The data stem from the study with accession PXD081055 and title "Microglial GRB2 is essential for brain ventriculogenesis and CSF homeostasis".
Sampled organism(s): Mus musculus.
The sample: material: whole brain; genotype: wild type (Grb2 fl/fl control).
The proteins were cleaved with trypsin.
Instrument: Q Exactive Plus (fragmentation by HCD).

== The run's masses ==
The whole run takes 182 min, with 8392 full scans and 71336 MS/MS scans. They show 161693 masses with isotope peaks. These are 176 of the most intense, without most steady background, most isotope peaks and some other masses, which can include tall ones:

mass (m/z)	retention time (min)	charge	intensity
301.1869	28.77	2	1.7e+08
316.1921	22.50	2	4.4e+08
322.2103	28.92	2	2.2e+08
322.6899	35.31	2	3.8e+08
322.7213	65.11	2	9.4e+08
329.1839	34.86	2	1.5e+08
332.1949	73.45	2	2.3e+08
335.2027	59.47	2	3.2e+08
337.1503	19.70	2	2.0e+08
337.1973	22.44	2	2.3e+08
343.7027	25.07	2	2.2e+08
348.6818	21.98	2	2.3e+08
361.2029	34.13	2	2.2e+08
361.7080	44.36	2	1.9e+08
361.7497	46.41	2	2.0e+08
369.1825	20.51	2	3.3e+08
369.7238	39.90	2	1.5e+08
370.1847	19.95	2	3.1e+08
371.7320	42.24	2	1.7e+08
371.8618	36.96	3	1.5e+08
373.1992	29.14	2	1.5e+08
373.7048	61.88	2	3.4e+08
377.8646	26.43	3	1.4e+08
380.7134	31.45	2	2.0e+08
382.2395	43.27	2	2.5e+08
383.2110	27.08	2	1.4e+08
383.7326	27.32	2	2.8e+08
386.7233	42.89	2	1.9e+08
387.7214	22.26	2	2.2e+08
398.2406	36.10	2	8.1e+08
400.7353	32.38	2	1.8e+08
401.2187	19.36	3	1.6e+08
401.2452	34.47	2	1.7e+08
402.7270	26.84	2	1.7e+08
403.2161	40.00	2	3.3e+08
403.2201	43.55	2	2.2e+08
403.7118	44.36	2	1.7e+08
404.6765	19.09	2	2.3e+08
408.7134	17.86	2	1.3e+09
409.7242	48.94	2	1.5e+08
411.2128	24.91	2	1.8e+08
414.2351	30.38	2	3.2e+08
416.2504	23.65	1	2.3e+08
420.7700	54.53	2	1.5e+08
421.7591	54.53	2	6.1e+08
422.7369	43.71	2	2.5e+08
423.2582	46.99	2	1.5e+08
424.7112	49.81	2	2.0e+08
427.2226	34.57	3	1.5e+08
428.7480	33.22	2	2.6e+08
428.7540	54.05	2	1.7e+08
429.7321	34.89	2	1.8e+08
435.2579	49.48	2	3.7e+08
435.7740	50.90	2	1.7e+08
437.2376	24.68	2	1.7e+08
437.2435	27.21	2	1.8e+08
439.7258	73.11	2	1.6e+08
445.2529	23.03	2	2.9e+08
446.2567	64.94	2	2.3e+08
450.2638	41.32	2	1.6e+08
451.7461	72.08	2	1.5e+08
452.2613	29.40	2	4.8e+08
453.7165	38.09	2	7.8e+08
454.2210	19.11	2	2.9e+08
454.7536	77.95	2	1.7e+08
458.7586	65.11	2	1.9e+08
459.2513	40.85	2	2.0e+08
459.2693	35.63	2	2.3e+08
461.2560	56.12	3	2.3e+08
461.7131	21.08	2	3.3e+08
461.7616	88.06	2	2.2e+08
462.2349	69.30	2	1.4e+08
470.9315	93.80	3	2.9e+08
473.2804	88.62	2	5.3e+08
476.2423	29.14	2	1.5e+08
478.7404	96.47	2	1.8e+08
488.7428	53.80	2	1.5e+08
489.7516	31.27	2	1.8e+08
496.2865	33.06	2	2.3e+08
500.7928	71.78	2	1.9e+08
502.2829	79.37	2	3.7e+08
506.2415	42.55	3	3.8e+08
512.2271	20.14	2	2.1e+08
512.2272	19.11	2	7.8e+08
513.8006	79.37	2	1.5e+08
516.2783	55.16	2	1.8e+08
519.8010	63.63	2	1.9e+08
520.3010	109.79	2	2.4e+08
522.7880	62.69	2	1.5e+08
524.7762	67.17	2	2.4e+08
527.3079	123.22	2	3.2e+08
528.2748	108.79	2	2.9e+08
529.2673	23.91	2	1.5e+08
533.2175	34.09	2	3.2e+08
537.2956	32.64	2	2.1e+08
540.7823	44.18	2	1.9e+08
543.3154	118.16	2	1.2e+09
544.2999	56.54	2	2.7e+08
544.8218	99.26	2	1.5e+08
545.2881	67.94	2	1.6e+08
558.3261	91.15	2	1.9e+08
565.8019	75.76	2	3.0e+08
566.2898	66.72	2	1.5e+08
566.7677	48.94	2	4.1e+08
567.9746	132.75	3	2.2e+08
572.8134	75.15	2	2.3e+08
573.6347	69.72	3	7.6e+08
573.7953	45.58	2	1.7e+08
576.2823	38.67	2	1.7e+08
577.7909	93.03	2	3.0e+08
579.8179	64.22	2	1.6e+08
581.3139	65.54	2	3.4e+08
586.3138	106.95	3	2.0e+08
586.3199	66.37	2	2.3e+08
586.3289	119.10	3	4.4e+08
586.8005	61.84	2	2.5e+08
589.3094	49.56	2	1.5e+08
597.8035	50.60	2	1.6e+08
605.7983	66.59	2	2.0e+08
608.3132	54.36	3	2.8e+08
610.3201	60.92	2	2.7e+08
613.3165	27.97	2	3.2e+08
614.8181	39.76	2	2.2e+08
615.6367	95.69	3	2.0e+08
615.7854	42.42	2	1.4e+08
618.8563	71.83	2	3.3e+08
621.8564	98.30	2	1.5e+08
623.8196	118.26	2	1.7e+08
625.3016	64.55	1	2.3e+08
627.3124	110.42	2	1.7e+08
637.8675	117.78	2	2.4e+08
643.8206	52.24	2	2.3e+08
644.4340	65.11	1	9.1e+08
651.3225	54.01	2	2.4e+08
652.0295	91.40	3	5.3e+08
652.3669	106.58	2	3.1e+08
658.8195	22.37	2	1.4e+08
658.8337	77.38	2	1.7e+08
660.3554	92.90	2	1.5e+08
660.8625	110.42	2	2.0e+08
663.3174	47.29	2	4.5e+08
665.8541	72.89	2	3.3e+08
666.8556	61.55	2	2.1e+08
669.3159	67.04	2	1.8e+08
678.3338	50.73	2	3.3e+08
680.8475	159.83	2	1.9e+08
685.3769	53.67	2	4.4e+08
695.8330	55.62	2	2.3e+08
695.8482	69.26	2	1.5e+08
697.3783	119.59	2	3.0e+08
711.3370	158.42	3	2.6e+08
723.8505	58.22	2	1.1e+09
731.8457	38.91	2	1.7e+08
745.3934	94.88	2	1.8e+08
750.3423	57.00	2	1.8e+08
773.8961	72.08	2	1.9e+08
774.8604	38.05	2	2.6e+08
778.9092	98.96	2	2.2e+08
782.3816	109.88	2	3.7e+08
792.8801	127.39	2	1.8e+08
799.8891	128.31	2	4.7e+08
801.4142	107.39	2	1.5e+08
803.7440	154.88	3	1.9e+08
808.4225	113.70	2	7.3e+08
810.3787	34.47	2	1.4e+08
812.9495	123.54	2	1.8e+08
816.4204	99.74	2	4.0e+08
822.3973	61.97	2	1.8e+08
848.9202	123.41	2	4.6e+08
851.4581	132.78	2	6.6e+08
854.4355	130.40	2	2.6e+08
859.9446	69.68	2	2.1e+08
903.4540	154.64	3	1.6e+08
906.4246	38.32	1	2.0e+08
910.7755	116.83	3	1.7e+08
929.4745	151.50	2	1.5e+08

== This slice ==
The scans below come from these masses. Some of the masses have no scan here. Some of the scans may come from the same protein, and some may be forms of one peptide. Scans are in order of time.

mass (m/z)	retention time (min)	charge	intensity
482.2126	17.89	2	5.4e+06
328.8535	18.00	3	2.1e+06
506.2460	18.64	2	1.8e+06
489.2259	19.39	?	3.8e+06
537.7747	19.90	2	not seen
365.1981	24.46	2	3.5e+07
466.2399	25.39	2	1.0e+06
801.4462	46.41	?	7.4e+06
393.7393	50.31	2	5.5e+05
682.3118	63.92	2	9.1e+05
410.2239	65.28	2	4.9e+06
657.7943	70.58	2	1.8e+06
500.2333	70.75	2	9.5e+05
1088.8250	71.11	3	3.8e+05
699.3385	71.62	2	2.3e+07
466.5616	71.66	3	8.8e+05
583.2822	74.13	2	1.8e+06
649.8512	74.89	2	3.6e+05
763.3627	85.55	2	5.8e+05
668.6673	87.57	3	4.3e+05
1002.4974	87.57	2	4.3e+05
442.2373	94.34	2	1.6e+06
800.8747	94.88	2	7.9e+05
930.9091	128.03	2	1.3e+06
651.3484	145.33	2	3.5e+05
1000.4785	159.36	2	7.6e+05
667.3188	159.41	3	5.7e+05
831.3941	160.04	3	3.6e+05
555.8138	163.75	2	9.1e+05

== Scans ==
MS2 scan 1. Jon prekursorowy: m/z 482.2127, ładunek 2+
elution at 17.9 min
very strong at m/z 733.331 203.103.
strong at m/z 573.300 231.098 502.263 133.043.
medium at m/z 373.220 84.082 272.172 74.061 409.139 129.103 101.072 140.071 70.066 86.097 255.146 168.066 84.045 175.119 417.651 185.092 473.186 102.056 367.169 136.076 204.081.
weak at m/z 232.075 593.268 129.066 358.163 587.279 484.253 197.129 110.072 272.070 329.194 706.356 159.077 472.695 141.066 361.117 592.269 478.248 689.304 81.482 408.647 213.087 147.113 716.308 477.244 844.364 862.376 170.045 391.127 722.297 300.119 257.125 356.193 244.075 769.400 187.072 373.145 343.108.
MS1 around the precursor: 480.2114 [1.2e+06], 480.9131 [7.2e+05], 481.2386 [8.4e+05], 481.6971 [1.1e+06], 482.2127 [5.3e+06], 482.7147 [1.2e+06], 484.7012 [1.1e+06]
Interpretation: TEC[Carbamidomethyl]AETPR, 0.99
Assignments:
| m/z | ion |
|---|---|
| 175.119 | y1 |
| 272.172 | y2 |
| 373.220 | y3 |
| 502.263 | y4 |
| 573.300 | y5 |
| 733.331 | y6 |
| 367.169 | y6 2+ |
| 862.376 | y7 |
| 231.098 | b2 |
| 391.127 | b3 |
| 255.146 | y2-NH3 |
| 356.193 | y3-NH3 |
| 484.253 | y4-H2O |
| 716.308 | y6-NH3 |
| 358.163 | y6-H2O 2+ |
| 844.364 | y7-H2O |
| 213.087 | b2-H2O |
| 74.061 | a1 |
| 203.103 | a2 |
| 204.081 | internal C[Carbamidomethyl]A-CO |
| 232.075 | internal C[Carbamidomethyl]A |
| 343.108 | internal EC[Carbamidomethyl]A-H2O |
| 361.117 | internal EC[Carbamidomethyl]A |
| 70.066 | Imm-P |
| 84.045 | Imm-E-H2O |
| 102.056 | Imm-E |
| 133.043 | Imm-C(cam) |

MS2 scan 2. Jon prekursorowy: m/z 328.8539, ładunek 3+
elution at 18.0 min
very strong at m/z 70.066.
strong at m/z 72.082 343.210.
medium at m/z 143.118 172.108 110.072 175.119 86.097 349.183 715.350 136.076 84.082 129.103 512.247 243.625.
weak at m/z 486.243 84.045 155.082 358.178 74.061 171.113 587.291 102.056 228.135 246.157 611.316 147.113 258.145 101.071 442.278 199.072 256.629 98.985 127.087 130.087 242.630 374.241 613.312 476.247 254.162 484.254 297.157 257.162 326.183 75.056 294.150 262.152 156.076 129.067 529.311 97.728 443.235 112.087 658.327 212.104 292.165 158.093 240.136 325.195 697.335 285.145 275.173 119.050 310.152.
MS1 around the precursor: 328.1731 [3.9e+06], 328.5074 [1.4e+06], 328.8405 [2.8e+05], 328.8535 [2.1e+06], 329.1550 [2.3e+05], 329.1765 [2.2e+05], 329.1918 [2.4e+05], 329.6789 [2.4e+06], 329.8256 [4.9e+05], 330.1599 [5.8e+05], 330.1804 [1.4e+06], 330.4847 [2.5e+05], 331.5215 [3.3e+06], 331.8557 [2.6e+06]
Interpretation: PREEVVQK, 0.75
Assignments:
| m/z | ion |
|---|---|
| 147.113 | y1 |
| 74.061 | y1 2+ |
| 275.173 | y2 |
| 374.241 | y3 |
| 254.162 | b2 |
| 512.247 | b4 |
| 256.629 | b4 2+ |
| 611.316 | b5 |
| 129.103 | y1-H2O |
| 130.087 | y1-NH3 |
| 257.162 | y2-H2O |
| 258.145 | y2-NH3 |
| 297.157 | b5-H2O 2+ |
| 484.254 | a4 |
| 70.066 | Imm-P |
| 72.082 | Imm-V |
| 84.045 | Imm-E-H2O |
| 84.082 | Imm-K-NH3 |
| 101.071 | Imm-Q |
| 102.056 | Imm-E |
| 112.087 | Imm-R-NH3 |

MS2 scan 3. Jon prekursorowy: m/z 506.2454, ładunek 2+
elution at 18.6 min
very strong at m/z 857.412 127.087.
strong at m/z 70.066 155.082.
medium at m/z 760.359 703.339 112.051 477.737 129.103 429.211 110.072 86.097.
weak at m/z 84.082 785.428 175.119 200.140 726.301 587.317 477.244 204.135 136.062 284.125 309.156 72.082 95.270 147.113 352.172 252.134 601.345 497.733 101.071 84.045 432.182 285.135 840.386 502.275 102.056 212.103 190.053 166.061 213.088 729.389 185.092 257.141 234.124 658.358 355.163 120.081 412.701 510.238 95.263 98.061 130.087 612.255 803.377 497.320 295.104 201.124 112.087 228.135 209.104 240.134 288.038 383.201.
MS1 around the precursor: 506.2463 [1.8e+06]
Interpretation: GPPGPESQSR, 0.99
Assignments:
| m/z | ion |
|---|---|
| 175.119 | y1 |
| 477.244 | y4 |
| 703.339 | y6 |
| 352.172 | y6 2+ |
| 760.359 | y7 |
| 857.412 | y8 |
| 429.211 | y8 2+ |
| 477.737 | y9 2+ |
| 155.082 | b2 |
| 252.134 | b3 |
| 309.156 | b4 |
| 840.386 | y8-NH3 |
| 234.124 | b3-H2O |
| 127.087 | a2 |
| 497.733 | precursor-NH3 2+ |
| 284.125 | internal GPE |
| 70.066 | Imm-P |
| 84.045 | Imm-E-H2O |
| 101.071 | Imm-Q |
| 102.056 | Imm-E |
| 112.087 | Imm-R-NH3 |

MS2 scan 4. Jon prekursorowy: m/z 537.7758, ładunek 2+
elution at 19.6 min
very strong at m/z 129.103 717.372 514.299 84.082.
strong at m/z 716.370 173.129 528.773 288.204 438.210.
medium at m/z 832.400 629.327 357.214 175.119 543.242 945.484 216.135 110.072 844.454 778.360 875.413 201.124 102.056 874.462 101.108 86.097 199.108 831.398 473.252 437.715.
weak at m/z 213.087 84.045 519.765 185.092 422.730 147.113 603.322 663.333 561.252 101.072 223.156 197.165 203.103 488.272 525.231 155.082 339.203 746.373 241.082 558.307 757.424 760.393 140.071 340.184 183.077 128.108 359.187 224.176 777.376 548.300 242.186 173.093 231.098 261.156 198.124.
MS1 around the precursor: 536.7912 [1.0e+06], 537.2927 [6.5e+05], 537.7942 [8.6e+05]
Interpretation: ETSKDPELR, 0.99
Assignments:
| m/z | ion |
|---|---|
| 175.119 | y1 |
| 288.204 | y2 |
| 514.299 | y4 |
| 629.327 | y5 |
| 757.424 | y6 |
| 844.454 | y7 |
| 422.730 | y7 2+ |
| 473.252 | y8 2+ |
| 231.098 | b2 |
| 561.252 | b5 |
| 213.087 | b2-H2O |
| 543.242 | b5-H2O |
| 102.056 | a1 |
| 203.103 | a2 |
| 528.773 | precursor-H2O 2+ |
| 84.045 | Imm-E-H2O |
| 84.082 | Imm-K-NH3 |
| 86.097 | Imm-L/I |
| 101.108 | Imm-K |

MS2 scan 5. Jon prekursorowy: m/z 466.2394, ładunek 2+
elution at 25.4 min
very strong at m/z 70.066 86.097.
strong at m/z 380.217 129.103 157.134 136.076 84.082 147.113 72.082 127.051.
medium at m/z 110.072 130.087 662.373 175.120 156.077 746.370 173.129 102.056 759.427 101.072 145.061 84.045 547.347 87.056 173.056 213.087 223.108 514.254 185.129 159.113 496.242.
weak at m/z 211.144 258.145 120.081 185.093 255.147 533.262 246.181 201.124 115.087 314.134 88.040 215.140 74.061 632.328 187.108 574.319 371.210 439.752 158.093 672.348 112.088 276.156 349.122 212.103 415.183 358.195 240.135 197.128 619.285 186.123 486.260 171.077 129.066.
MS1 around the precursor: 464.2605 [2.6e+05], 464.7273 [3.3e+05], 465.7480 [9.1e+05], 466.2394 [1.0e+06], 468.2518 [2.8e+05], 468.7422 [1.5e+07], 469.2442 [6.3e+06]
Interpretation: GDPDTTVVK, 0.99
Assignments:
| m/z | ion |
|---|---|
| 147.113 | y1 |
| 246.181 | y2 |
| 547.347 | y5 |
| 662.373 | y6 |
| 759.427 | y7 |
| 380.217 | y7 2+ |
| 173.056 | b2 |
| 129.103 | y1-H2O |
| 130.087 | y1-NH3 |
| 215.140 | y4-NH3 2+ |
| 371.210 | y7-H2O 2+ |
| 145.061 | a2 |
| 314.134 | internal PDT |
| 415.183 | internal PDTT |
| 514.254 | internal PDTTV |
| 70.066 | Imm-P |
| 72.082 | Imm-V |
| 74.061 | Imm-T |
| 84.082 | Imm-K-NH3 |
| 88.040 | Imm-D |

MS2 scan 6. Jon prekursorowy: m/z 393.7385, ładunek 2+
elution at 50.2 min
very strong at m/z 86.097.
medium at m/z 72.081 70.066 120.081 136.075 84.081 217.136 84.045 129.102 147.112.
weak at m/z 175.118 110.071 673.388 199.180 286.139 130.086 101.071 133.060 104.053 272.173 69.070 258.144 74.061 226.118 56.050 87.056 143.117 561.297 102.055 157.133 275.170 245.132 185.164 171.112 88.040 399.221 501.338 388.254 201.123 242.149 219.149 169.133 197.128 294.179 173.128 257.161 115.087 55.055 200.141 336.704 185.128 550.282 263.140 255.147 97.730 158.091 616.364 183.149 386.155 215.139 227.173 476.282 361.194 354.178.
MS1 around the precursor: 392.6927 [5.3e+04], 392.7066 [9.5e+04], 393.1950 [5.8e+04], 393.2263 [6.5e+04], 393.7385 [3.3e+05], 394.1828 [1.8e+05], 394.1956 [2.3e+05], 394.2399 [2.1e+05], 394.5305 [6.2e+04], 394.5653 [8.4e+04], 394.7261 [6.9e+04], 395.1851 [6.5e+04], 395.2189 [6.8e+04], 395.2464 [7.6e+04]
Interpretation: AVDLIQK, 0.20; else IGDILQK, 0.20; else LGDILQK, 0.20; else LGDLLQK, 0.20
Assignments (top candidate):
| m/z | ion |
|---|---|
| 147.112 | y1 |
| 275.170 | y2 |
| 388.254 | y3 |
| 501.338 | y4 |
| 616.364 | y5 |
| 171.112 | b2 |
| 286.139 | b3 |
| 399.221 | b4 |
| 129.102 | y1-H2O |
| 130.086 | y1-NH3 |
| 257.161 | y2-H2O |
| 143.117 | a2 |
| 258.144 | a3 |
| 199.180 | internal LI-CO |
| 227.173 | internal LI |
| 242.149 | internal IQ |
| 72.081 | Imm-V |
| 84.045 | Imm-Q-NH3 |
| 84.081 | Imm-K-NH3 |
| 86.097 | Imm-L/I |
| 88.040 | Imm-D |
| 101.071 | Imm-Q |

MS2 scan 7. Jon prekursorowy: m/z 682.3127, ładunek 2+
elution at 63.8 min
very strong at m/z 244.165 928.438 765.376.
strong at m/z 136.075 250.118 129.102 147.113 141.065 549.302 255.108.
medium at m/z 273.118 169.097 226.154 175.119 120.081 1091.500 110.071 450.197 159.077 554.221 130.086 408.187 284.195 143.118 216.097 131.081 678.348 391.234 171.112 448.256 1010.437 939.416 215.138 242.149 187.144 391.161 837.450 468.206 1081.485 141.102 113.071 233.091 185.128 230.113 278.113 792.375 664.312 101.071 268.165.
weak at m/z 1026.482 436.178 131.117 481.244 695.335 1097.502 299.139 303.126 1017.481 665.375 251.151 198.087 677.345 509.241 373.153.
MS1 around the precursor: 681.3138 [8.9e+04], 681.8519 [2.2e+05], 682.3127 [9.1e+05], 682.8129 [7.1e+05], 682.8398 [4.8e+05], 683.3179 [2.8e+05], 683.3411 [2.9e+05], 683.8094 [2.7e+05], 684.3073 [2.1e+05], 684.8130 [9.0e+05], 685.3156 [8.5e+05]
Interpretation: GTNYYSETGFPK, 0.99
Assignments:
| m/z | ion |
|---|---|
| 147.113 | y1 |
| 244.165 | y2 |
| 391.234 | y3 |
| 448.256 | y4 |
| 549.302 | y5 |
| 678.348 | y6 |
| 765.376 | y7 |
| 928.438 | y8 |
| 1091.500 | y9 |
| 159.077 | b2 |
| 273.118 | b3 |
| 436.178 | b4 |
| 129.102 | y1-H2O |
| 130.086 | y1-NH3 |
| 226.154 | y2-H2O |
| 141.065 | b2-H2O |
| 255.108 | b3-H2O |
| 131.081 | a2 |
| 408.187 | a4 |
| 198.087 | internal TN-H2O |
| 216.097 | internal TN |
| 250.118 | internal NY-CO |
| 278.113 | internal NY |
| 120.081 | Imm-F |
| 136.075 | Imm-Y |

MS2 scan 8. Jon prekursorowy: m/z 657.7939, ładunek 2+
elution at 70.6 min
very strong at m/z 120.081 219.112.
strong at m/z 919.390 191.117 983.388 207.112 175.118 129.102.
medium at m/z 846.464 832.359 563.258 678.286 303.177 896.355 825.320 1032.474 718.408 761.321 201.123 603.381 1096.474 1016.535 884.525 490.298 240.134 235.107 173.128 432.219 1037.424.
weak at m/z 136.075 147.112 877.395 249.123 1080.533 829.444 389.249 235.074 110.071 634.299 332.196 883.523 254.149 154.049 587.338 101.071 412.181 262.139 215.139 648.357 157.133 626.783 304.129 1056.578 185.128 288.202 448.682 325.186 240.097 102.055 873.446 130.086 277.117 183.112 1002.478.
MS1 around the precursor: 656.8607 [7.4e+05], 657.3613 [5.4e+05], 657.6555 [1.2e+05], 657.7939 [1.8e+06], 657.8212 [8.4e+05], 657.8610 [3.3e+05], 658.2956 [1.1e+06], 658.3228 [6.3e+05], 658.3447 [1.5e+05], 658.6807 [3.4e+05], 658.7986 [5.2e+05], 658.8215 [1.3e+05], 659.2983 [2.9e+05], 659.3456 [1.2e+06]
Interpretation: FALSAM[Oxidation]DMEQR, 0.99
Assignments:
| m/z | ion |
|---|---|
| 175.118 | y1 |
| 303.177 | y2 |
| 432.219 | y3 |
| 563.258 | y4 |
| 678.286 | y5 |
| 825.320 | y6 |
| 896.355 | y7 |
| 448.682 | y7 2+ |
| 983.388 | y8 |
| 1096.474 | y9 |
| 219.112 | b2 |
| 332.196 | b3 |
| 761.321 | y6-CH4SO |
| 832.359 | y7-CH4SO |
| 919.390 | y8-CH4SO |
| 1032.474 | y9-CH4SO |
| 191.117 | a2 |
| 157.133 | internal AL-CO |
| 173.128 | internal LS-CO |
| 183.112 | internal LS-H2O |
| 185.128 | internal AL |
| 201.123 | internal LS |
| 101.071 | Imm-Q |
| 102.055 | Imm-E |
| 120.081 | Imm-F |

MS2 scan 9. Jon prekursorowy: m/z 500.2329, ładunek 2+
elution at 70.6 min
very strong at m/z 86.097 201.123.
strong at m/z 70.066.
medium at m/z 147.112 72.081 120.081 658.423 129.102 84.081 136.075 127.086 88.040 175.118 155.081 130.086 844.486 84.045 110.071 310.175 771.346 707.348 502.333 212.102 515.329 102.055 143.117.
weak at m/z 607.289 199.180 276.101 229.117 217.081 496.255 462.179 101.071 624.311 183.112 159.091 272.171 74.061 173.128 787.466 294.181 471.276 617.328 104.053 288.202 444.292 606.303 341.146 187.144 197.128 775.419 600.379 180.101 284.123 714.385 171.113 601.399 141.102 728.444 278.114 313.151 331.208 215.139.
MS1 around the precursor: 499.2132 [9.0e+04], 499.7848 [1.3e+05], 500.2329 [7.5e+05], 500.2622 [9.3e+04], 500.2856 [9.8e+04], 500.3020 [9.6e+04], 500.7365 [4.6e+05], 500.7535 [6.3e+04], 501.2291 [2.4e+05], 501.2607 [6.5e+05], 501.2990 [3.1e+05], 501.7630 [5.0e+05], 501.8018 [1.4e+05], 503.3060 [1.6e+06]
Interpretation: DLM[Oxidation]QWYK, 0.99
Assignments:
| m/z | ion |
|---|---|
| 147.112 | y1 |
| 310.175 | y2 |
| 496.255 | y3 |
| 624.311 | y4 |
| 771.346 | y5 |
| 229.117 | b2 |
| 129.102 | y1-H2O |
| 130.086 | y1-NH3 |
| 606.303 | y4-H2O |
| 607.289 | y4-NH3 |
| 707.348 | y5-CH4SO |
| 88.040 | a1 |
| 201.123 | a2 |
| 462.179 | internal M[Oxidation]QW |
| 84.045 | Imm-Q-NH3 |
| 84.081 | Imm-K-NH3 |
| 86.097 | Imm-L/I |
| 101.071 | Imm-Q |
| 104.053 | Imm-M |
| 136.075 | Imm-Y |
| 159.091 | Imm-W |

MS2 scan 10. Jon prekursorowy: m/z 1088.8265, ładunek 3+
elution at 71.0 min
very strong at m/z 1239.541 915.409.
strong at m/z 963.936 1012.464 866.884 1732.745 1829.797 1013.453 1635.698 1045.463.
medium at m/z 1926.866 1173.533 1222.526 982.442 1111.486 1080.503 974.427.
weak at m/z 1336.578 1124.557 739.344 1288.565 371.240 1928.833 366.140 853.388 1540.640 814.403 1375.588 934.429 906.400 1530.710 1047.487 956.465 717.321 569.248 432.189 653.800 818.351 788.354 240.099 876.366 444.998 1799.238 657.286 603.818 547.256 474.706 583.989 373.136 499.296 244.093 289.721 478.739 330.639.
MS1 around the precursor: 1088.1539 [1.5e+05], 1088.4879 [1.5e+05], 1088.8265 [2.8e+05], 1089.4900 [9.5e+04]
Interpretation: GHPNYGLNEEQPPPPPYSDQAC[Carbamidomethyl]GEEQPVR isolated at M+2, 0.99
Assignments:
| m/z | ion |
|---|---|
| 371.240 | y3 |
| 499.296 | y4 |
| 814.403 | y7 |
| 974.427 | y8 |
| 1045.463 | y9 |
| 1173.533 | y10 |
| 1288.565 | y11 |
| 1375.588 | y12 |
| 1635.698 | y14 |
| 818.351 | y14 2+ |
| 1732.745 | y15 |
| 866.884 | y15 2+ |
| 1829.797 | y16 |
| 915.409 | y16 2+ |
| 1926.866 | y17 |
| 963.936 | y17 2+ |
| 1012.464 | y18 2+ |
| 569.248 | b5 |
| 739.344 | b7 |
| 853.388 | b8 |
| 982.442 | b9 |
| 1111.486 | b10 |
| 1239.541 | b11 |
| 1336.578 | b12 |
| 717.321 | b13 2+ |
| 1530.710 | b14 |
| 906.400 | y16-H2O 2+ |
| 1222.526 | b11-NH3 |
| 244.093 | internal NE |
| 373.136 | internal NEE |
| 432.189 | internal PNYG |
| 657.286 | internal PPPYSD |

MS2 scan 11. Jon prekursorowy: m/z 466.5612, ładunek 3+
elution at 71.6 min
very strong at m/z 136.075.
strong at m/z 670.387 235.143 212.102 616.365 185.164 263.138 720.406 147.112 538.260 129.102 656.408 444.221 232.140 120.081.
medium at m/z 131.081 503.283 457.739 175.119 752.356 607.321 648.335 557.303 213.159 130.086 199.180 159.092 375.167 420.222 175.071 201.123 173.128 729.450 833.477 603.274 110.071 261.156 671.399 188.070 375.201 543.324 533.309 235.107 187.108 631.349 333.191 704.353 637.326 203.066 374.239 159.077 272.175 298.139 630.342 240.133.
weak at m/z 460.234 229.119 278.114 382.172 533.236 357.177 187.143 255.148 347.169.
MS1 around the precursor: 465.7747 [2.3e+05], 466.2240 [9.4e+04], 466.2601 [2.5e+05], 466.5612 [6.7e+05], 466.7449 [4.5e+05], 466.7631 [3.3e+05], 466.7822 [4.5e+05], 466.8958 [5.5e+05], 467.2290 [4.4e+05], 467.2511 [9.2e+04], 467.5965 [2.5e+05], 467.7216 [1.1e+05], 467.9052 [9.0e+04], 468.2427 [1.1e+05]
Interpretation: SAPNYLDVYNNK, 0.99
Assignments:
| m/z | ion |
|---|---|
| 147.112 | y1 |
| 261.156 | y2 |
| 131.081 | y2 2+ |
| 375.201 | y3 |
| 538.260 | y4 |
| 637.326 | y5 |
| 752.356 | y6 |
| 159.077 | b2 |
| 533.236 | b5 |
| 129.102 | y1-H2O |
| 130.086 | y1-NH3 |
| 375.167 | internal PNY |
| 603.274 | internal PNYLD |
| 136.075 | Imm-Y |

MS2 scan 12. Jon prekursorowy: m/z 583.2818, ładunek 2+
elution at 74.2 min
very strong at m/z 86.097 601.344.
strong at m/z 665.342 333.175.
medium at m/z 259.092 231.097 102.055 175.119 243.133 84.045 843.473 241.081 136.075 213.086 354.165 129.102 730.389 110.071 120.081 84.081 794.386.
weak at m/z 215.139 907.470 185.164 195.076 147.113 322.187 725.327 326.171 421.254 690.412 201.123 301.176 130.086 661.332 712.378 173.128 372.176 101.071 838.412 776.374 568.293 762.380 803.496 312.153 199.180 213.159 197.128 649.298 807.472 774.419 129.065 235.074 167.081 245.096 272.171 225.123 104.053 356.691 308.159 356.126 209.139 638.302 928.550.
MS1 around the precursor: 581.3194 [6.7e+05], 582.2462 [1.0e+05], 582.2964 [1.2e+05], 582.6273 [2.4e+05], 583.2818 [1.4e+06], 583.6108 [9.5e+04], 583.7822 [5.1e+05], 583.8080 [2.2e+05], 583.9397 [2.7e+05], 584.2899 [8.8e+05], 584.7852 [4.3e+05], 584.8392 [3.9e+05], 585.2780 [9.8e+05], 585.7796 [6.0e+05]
Interpretation: EELEPM[Oxidation]VFR, 0.99
Assignments:
| m/z | ion |
|---|---|
| 175.119 | y1 |
| 322.187 | y2 |
| 421.254 | y3 |
| 568.293 | y4 |
| 665.342 | y5 |
| 333.175 | y5 2+ |
| 794.386 | y6 |
| 907.470 | y7 |
| 259.092 | b2 |
| 372.176 | b3 |
| 601.344 | y5-CH4SO |
| 301.176 | y5-CH4SO 2+ |
| 730.389 | y6-CH4SO |
| 776.374 | y6-H2O |
| 843.473 | y7-CH4SO |
| 241.081 | b2-H2O |
| 354.165 | b3-H2O |
| 102.055 | a1 |
| 231.097 | a2 |
| 215.139 | internal EL-CO |
| 225.123 | internal EL-H2O |
| 243.133 | internal EL |
| 245.096 | internal PM[Oxidation] |
| 84.045 | Imm-E-H2O |
| 86.097 | Imm-L/I |
| 104.053 | Imm-M |
| 120.081 | Imm-F |

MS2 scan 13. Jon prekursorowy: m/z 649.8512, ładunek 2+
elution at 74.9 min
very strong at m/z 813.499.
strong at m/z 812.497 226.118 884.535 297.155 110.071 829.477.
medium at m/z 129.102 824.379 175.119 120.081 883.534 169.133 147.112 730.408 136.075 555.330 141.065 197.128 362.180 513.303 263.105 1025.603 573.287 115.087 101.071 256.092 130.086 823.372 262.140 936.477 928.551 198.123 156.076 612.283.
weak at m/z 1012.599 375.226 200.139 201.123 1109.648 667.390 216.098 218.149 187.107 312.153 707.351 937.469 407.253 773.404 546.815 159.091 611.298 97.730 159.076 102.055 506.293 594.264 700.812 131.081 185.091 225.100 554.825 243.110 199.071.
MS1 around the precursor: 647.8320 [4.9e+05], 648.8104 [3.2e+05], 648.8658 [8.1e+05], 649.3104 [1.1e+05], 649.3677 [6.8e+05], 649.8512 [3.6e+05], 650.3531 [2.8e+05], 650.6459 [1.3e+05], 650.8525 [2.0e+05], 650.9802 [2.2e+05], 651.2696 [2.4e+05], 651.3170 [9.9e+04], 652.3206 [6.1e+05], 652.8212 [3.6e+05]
Interpretation: GTDPVVNQIIDK, 0.99
Assignments:
| m/z | ion |
|---|---|
| 147.112 | y1 |
| 262.140 | y2 |
| 375.226 | y3 |
| 730.408 | y6 |
| 829.477 | y7 |
| 928.551 | y8 |
| 1025.603 | y9 |
| 513.303 | y9 2+ |
| 159.076 | b2 |
| 129.102 | y1-H2O |
| 130.086 | y1-NH3 |
| 141.065 | b2-H2O |
| 256.092 | b3-H2O |
| 131.081 | a2 |
| 101.071 | Imm-Q |

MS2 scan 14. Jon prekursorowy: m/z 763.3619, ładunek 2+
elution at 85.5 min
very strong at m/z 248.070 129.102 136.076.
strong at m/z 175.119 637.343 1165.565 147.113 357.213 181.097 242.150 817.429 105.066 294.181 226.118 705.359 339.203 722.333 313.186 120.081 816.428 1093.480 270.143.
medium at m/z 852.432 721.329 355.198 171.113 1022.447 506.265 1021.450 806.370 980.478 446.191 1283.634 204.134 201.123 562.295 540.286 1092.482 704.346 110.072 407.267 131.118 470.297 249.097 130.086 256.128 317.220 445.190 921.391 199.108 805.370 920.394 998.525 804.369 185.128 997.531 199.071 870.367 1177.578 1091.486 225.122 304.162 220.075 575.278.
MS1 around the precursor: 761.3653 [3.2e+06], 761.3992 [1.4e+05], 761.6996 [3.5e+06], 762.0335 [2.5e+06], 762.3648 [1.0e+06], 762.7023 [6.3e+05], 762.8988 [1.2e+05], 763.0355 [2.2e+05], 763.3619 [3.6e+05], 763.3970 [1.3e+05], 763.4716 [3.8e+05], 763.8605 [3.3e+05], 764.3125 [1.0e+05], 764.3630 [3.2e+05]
Interpretation: SC[Carbamidomethyl]IGQQFAQMEVK, 0.99
Assignments:
| m/z | ion |
|---|---|
| 147.113 | y1 |
| 506.265 | y4 |
| 705.359 | y6 |
| 852.432 | y7 |
| 980.478 | y8 |
| 1165.565 | y10 |
| 248.070 | b2 |
| 129.102 | y1-H2O |
| 130.086 | y1-NH3 |
| 357.213 | y3-H2O |
| 220.075 | a2 |
| 120.081 | Imm-F |

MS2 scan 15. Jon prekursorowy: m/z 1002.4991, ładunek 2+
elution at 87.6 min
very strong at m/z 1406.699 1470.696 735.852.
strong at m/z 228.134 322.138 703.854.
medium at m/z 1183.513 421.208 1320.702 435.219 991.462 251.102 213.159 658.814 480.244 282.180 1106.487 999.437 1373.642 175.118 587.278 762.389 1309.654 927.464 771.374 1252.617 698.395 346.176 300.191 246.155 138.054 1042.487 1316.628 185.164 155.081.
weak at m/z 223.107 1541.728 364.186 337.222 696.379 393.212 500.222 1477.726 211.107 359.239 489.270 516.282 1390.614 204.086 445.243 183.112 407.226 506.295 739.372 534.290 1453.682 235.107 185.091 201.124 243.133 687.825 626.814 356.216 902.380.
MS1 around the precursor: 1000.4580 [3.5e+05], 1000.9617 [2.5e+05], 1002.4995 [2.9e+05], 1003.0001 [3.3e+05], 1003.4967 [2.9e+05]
Interpretation: VLSYAPGPLDNDM[Oxidation]QQLAR, 0.99
Assignments:
| m/z | ion |
|---|---|
| 175.118 | y1 |
| 246.155 | y2 |
| 359.239 | y3 |
| 762.389 | y6 |
| 991.462 | y8 |
| 1106.487 | y9 |
| 1316.628 | y11 |
| 658.814 | y11 2+ |
| 1373.642 | y12 |
| 1470.696 | y13 |
| 735.852 | y13 2+ |
| 1541.728 | y14 |
| 771.374 | y14 2+ |
| 213.159 | b2 |
| 300.191 | b3 |
| 534.290 | b5 |
| 698.395 | y6-CH4SO |
| 927.464 | y8-CH4SO |
| 1042.487 | y9-CH4SO |
| 1252.617 | y11-CH4SO |
| 626.814 | y11-CH4SO 2+ |
| 1406.699 | y13-CH4SO |
| 703.854 | y13-CH4SO 2+ |
| 1477.726 | y14-CH4SO |
| 739.372 | y14-CH4SO 2+ |
| 282.180 | b3-H2O |
| 445.243 | b4-H2O |
| 516.282 | b5-H2O |
| 1453.682 | b14-CH4SO |
| 185.164 | a2 |
| 506.295 | a5 |
| 322.138 | internal SYA |
| 346.176 | internal LSY-H2O |
| 364.186 | internal LSY |
| 435.219 | internal LSYA |
| 480.244 | internal PGPLD |

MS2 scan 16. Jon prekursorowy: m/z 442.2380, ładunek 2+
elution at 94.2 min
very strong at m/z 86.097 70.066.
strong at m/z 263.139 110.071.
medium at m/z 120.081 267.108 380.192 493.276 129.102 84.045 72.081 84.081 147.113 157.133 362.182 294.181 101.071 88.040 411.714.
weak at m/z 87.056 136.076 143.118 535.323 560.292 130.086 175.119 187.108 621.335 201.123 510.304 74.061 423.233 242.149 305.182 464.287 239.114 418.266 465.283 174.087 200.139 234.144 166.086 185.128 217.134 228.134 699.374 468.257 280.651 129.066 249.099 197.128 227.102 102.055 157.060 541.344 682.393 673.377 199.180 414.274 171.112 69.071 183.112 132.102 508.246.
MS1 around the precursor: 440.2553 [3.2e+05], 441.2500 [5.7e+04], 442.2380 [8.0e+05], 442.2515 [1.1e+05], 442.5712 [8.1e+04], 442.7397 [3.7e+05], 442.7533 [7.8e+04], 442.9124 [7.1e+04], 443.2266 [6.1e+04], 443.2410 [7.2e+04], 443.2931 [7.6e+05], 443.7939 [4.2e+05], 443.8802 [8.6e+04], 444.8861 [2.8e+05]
Interpretation: NSFAGLFK, 0.99
Assignments:
| m/z | ion |
|---|---|
| 147.113 | y1 |
| 294.181 | y2 |
| 464.287 | y4 |
| 535.323 | y5 |
| 682.393 | y6 |
| 129.102 | y1-H2O |
| 130.086 | y1-NH3 |
| 87.056 | a1 |
| 174.087 | a2 |
| 242.149 | internal AGL |
| 84.081 | Imm-K-NH3 |
| 86.097 | Imm-L/I |
| 120.081 | Imm-F |

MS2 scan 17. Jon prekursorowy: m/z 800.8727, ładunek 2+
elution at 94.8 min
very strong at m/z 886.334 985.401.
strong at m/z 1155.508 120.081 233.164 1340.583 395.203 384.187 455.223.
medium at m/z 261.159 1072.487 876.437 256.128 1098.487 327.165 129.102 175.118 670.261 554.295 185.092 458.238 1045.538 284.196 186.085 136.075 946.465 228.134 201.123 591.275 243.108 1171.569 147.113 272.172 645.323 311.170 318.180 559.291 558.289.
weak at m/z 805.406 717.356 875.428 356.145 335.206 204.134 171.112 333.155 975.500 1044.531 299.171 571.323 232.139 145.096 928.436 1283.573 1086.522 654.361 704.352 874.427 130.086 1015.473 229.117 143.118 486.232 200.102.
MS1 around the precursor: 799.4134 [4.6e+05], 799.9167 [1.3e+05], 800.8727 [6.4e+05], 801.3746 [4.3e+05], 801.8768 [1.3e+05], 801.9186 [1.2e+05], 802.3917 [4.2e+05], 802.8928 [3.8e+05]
Interpretation: LFGQGLVSEC[Carbamidomethyl]DYGR, 0.99
Assignments:
| m/z | ion |
|---|---|
| 175.118 | y1 |
| 232.139 | y2 |
| 395.203 | y3 |
| 670.261 | y5 |
| 886.334 | y7 |
| 985.401 | y8 |
| 1098.487 | y9 |
| 1155.508 | y10 |
| 1283.573 | y11 |
| 1340.583 | y12 |
| 261.159 | b2 |
| 318.180 | b3 |
| 486.232 | b5-NH3 |
| 233.164 | a2 |
| 143.118 | internal GL-CO |
| 171.112 | internal GL |
| 186.085 | internal GQ |
| 243.108 | internal GQG |
| 299.171 | internal QGL |
| 333.155 | internal FGQ |
| 120.081 | Imm-F |
| 136.075 | Imm-Y |

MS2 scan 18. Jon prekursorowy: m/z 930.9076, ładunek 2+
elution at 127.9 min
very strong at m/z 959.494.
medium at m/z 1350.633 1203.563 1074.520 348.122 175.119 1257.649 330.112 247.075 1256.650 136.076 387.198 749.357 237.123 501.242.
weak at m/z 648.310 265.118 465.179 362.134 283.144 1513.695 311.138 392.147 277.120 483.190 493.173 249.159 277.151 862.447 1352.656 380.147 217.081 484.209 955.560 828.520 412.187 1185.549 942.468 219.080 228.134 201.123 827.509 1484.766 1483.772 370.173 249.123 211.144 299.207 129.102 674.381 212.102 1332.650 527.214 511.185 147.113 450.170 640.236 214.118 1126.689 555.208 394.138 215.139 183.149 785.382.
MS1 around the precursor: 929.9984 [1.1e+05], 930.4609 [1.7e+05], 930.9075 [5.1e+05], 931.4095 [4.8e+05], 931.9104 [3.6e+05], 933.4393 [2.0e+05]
Interpretation: MDTYFEDPLTFNPDR, 0.99
Assignments:
| m/z | ion |
|---|---|
| 175.119 | y1 |
| 387.198 | y3 |
| 501.242 | y4 |
| 648.310 | y5 |
| 749.357 | y6 |
| 862.447 | y7 |
| 959.494 | y8 |
| 1074.520 | y9 |
| 1203.563 | y10 |
| 1350.633 | y11 |
| 1513.695 | y12 |
| 247.075 | b2 |
| 348.122 | b3 |
| 511.185 | b4 |
| 370.173 | y3-NH3 |
| 484.209 | y4-NH3 |
| 942.468 | y8-NH3 |
| 1185.549 | y10-H2O |
| 330.112 | b3-H2O |
| 493.173 | b4-H2O |
| 640.236 | b5-H2O |
| 219.080 | a2 |
| 483.190 | a4 |
| 183.149 | internal PL-CO |
| 211.144 | internal PL |
| 212.102 | internal NP |
| 215.139 | internal LT |
| 217.081 | internal DT |
| 237.123 | internal TY-CO |
| 249.123 | internal TF |
| 265.118 | internal TY |
| 277.120 | internal FE |
| 283.144 | internal YF-CO |
| 311.138 | internal YF |
| 362.134 | internal DTY-H2O |
| 380.147 | internal DTY |
| 392.147 | internal FED |
| 412.187 | internal TYF |
| 527.214 | internal DTYF |
| 555.208 | internal YFED |
| 136.076 | Imm-Y |

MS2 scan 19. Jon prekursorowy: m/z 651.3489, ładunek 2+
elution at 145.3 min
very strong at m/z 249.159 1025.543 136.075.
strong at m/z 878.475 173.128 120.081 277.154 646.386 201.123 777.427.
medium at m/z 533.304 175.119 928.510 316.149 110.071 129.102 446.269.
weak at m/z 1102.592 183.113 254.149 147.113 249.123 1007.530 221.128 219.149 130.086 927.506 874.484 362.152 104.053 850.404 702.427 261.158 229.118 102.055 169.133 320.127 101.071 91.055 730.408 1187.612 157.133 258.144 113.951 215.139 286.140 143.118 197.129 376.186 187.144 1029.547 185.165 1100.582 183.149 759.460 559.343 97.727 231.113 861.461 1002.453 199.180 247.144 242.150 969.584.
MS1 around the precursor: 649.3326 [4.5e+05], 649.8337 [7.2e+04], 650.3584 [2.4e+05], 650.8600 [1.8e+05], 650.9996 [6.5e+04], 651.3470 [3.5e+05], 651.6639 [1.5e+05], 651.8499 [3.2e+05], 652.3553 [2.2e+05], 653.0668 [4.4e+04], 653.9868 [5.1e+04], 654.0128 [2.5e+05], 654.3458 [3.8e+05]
Interpretation: YIFTMLSSLAR, 0.99
Assignments:
| m/z | ion |
|---|---|
| 175.119 | y1 |
| 446.269 | y4 |
| 533.304 | y5 |
| 646.386 | y6 |
| 777.427 | y7 |
| 878.475 | y8 |
| 1025.543 | y9 |
| 277.154 | b2 |
| 1007.530 | y9-H2O |
| 249.159 | a2 |
| 173.128 | internal LS-CO |
| 183.113 | internal LS-H2O |
| 201.123 | internal LS |
| 221.128 | internal FT-CO |
| 231.113 | internal FT-H2O |
| 249.123 | internal FT |
| 261.158 | internal IF |
| 104.053 | Imm-M |
| 120.081 | Imm-F |
| 136.075 | Imm-Y |

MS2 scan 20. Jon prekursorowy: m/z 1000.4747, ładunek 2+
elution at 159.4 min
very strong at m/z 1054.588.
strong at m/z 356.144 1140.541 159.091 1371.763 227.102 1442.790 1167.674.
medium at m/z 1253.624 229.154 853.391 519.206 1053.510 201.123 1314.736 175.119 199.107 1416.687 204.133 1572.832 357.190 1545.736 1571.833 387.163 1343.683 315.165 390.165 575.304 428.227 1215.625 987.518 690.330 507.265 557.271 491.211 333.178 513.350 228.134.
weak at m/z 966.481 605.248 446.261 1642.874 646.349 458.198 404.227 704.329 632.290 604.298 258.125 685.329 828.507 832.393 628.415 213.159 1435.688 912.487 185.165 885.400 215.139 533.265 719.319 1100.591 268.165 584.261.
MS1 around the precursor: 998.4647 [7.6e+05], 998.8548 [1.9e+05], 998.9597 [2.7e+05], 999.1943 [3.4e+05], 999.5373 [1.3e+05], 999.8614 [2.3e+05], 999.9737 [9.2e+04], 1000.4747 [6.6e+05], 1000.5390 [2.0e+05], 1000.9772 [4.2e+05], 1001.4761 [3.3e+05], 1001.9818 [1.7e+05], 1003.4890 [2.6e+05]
Interpretation: DLPEEYLSSIYDEIEGK, 0.99
Assignments:
| m/z | ion |
|---|---|
| 204.133 | y2 |
| 333.178 | y3 |
| 446.261 | y4 |
| 575.304 | y5 |
| 690.330 | y6 |
| 853.391 | y7 |
| 966.481 | y8 |
| 1053.510 | y9 |
| 1140.541 | y10 |
| 1253.624 | y11 |
| 1416.687 | y12 |
| 1545.736 | y13 |
| 584.261 | b5 |
| 315.165 | y3-H2O |
| 201.123 | a2 |
| 356.144 | internal PEE |
| 519.206 | internal PEEY |
| 632.290 | internal PEEYL |

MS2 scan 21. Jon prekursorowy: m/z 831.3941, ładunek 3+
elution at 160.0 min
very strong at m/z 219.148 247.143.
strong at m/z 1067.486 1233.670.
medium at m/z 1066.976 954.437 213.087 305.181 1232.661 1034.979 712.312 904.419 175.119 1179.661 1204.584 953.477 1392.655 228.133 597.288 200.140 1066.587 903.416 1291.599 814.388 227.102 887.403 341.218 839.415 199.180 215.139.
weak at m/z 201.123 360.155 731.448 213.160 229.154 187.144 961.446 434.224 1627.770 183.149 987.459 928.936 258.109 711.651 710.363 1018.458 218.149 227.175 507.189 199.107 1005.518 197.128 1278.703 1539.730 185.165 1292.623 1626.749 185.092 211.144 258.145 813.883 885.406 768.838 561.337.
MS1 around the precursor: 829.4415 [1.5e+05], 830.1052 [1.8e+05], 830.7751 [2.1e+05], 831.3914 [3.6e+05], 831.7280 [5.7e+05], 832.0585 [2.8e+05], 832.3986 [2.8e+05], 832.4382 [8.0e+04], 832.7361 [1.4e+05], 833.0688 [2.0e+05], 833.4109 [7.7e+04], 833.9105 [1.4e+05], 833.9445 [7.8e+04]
Interpretation: FVIPDFM[Oxidation]SFTSHIDELYESAK, 0.99
Assignments:
| m/z | ion |
|---|---|
| 218.149 | y2 |
| 305.181 | y3 |
| 434.224 | y4 |
| 597.288 | y5 |
| 710.363 | y6 |
| 839.415 | y7 |
| 954.437 | y8 |
| 1204.584 | y10 |
| 1291.599 | y11 |
| 1392.655 | y12 |
| 1539.730 | y13 |
| 1626.749 | y14 |
| 813.883 | y14 2+ |
| 887.403 | y15 2+ |
| 1018.458 | y17 2+ |
| 1066.976 | y18 2+ |
| 711.651 | y18 3+ |
| 247.143 | b2 |
| 200.140 | y2-H2O |
| 201.123 | y2-NH3 |
| 1034.979 | y18-CH4SO 2+ |
| 219.148 | a2 |
| 183.149 | internal IP-CO |
| 185.092 | internal PD-CO |
| 185.165 | internal VI-CO |
| 211.144 | internal IP |
| 213.087 | internal PD |
| 213.160 | internal VI |
| 360.155 | internal PDF |
| 507.189 | internal PDFM[Oxidation] |
| 814.388 | y14 2+ isotope |
| 1067.486 | y18 2+ isotope |
Probably mixed in: QEIFQEQLAAVPEFQGLGPLFK (3+, m/z 830.44): b2 258.109, y5 561.337, y7 731.448, b7 903.416, y11 1232.661

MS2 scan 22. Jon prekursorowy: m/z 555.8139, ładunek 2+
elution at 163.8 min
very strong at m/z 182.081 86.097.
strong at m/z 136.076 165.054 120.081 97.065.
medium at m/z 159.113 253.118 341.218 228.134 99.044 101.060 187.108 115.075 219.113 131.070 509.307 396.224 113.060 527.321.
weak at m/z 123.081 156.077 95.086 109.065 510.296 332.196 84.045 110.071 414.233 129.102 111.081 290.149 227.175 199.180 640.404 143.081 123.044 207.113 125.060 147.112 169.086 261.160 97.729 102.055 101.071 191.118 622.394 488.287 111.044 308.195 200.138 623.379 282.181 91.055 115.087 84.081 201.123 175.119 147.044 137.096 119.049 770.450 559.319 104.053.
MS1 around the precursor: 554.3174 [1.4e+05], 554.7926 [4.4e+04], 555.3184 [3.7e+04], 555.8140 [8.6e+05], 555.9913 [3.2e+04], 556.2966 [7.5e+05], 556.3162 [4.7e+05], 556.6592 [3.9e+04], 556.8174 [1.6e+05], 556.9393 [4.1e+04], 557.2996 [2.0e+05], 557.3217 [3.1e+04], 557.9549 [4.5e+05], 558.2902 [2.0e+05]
Interpretation: SVINLLFAAY, 0.99
Assignments:
| m/z | ion |
|---|---|
| 182.081 | y1 |
| 253.118 | y2 |
| 187.108 | b2 |
| 414.233 | b4 |
| 527.321 | b5 |
| 640.404 | b6 |
| 282.181 | b3-H2O |
| 396.224 | b4-H2O |
| 509.307 | b5-H2O |
| 510.296 | b5-NH3 |
| 622.394 | b6-H2O |
| 623.379 | b6-NH3 |
| 770.450 | b7-NH3 |
| 159.113 | a2 |
| 115.087 | internal AA-CO |
| 143.081 | internal AA |
| 191.118 | internal FA-CO |
| 199.180 | internal LL-CO |
| 200.138 | internal IN-CO |
| 219.113 | internal FA |
| 227.175 | internal LL |
| 228.134 | internal IN |
| 261.160 | internal LF |
| 290.149 | internal FAA |
| 332.196 | internal LFA |
| 341.218 | internal INL |
| 488.287 | internal NLLF |
| 86.097 | Imm-L/I |
| 120.081 | Imm-F |
| 136.076 | Imm-Y |

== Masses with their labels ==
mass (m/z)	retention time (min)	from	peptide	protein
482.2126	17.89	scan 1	TEC[Carbamidomethyl]AETPR	Ppp5c
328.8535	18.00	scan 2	PREEVVQK (uncertain)	Eif4h, if the peptide is right
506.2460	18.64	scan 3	GPPGPESQSR	Ncoa5
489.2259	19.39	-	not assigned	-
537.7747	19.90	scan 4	ETSKDPELR	Spr
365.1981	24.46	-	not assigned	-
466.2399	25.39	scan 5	GDPDTTVVK	Top2b
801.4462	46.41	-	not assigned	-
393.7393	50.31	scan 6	AVDLIQK (only a guess)	-
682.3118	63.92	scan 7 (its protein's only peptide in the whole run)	GTNYYSETGFPK	Tspan6 (rests on one peptide)
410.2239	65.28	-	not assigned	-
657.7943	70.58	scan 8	FALSAM[Oxidation]DMEQR	Gls
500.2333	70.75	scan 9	DLM[Oxidation]QWYK	Ppp5c
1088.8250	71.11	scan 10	GHPNYGLNEEQPPPPPYSDQAC[Carbamidomethyl]GEEQPVR isolated at M+2	RIKEN cDNA 2410002F23 gene (Q3TE80)
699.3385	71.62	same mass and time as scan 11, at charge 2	SAPNYLDVYNNK	Ppp3ca (or a close relative)
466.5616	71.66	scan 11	SAPNYLDVYNNK	Ppp3ca (or a close relative)
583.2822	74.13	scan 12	EELEPM[Oxidation]VFR	Prep
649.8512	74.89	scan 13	GTDPVVNQIIDK	Gpc5
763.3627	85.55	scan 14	SC[Carbamidomethyl]IGQQFAQMEVK	Cyp46a1
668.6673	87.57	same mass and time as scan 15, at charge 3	VLSYAPGPLDNDM[Oxidation]QQLAR	Spr
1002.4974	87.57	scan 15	VLSYAPGPLDNDM[Oxidation]QQLAR	Spr
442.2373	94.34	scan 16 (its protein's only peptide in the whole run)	NSFAGLFK	Lrrtm1 (rests on one peptide)
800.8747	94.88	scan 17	LFGQGLVSEC[Carbamidomethyl]DYGR	Cyp46a1
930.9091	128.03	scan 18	MDTYFEDPLTFNPDR	Cyp46a1
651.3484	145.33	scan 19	YIFTMLSSLAR	Top2b
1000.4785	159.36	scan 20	DLPEEYLSSIYDEIEGK	Arfgef2
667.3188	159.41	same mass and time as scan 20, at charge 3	DLPEEYLSSIYDEIEGK	Arfgef2
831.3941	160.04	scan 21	FVIPDFM[Oxidation]SFTSHIDELYESAK	Gls
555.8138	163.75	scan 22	SVINLLFAAY	Gls

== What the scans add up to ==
- Scans 1 and 9: 2 peptides of Serine/threonine-protein phosphatase 5 (Ppp5c, Q60676). These scans cover residues 9-16 and 193-199 of its 499 residues.
- Scans 4 and 15: 2 peptides of Sepiapterin reductase (Spr, Q64105). These scans cover residues 194-220 of its 261 residues.
- Scans 5 and 19: 2 peptides of DNA topoisomerase 2-beta (Top2b, Q64511). These scans cover residues 814-824 and 1251-1259 of its 1612 residues.
- Scans 8, 21 and 22: 3 peptides of Glutaminase kidney isoform, mitochondrial (Gls, D3Z7P3). These scans cover residues 224-244, 558-567 and 577-587 of its 674 residues.
- Scans 14, 17 and 18: 3 peptides of Cholesterol 24-hydroxylase (Cyp46a1, Q9WVK8). These scans cover residues 120-133, 401-415 and 436-448 of its 500 residues.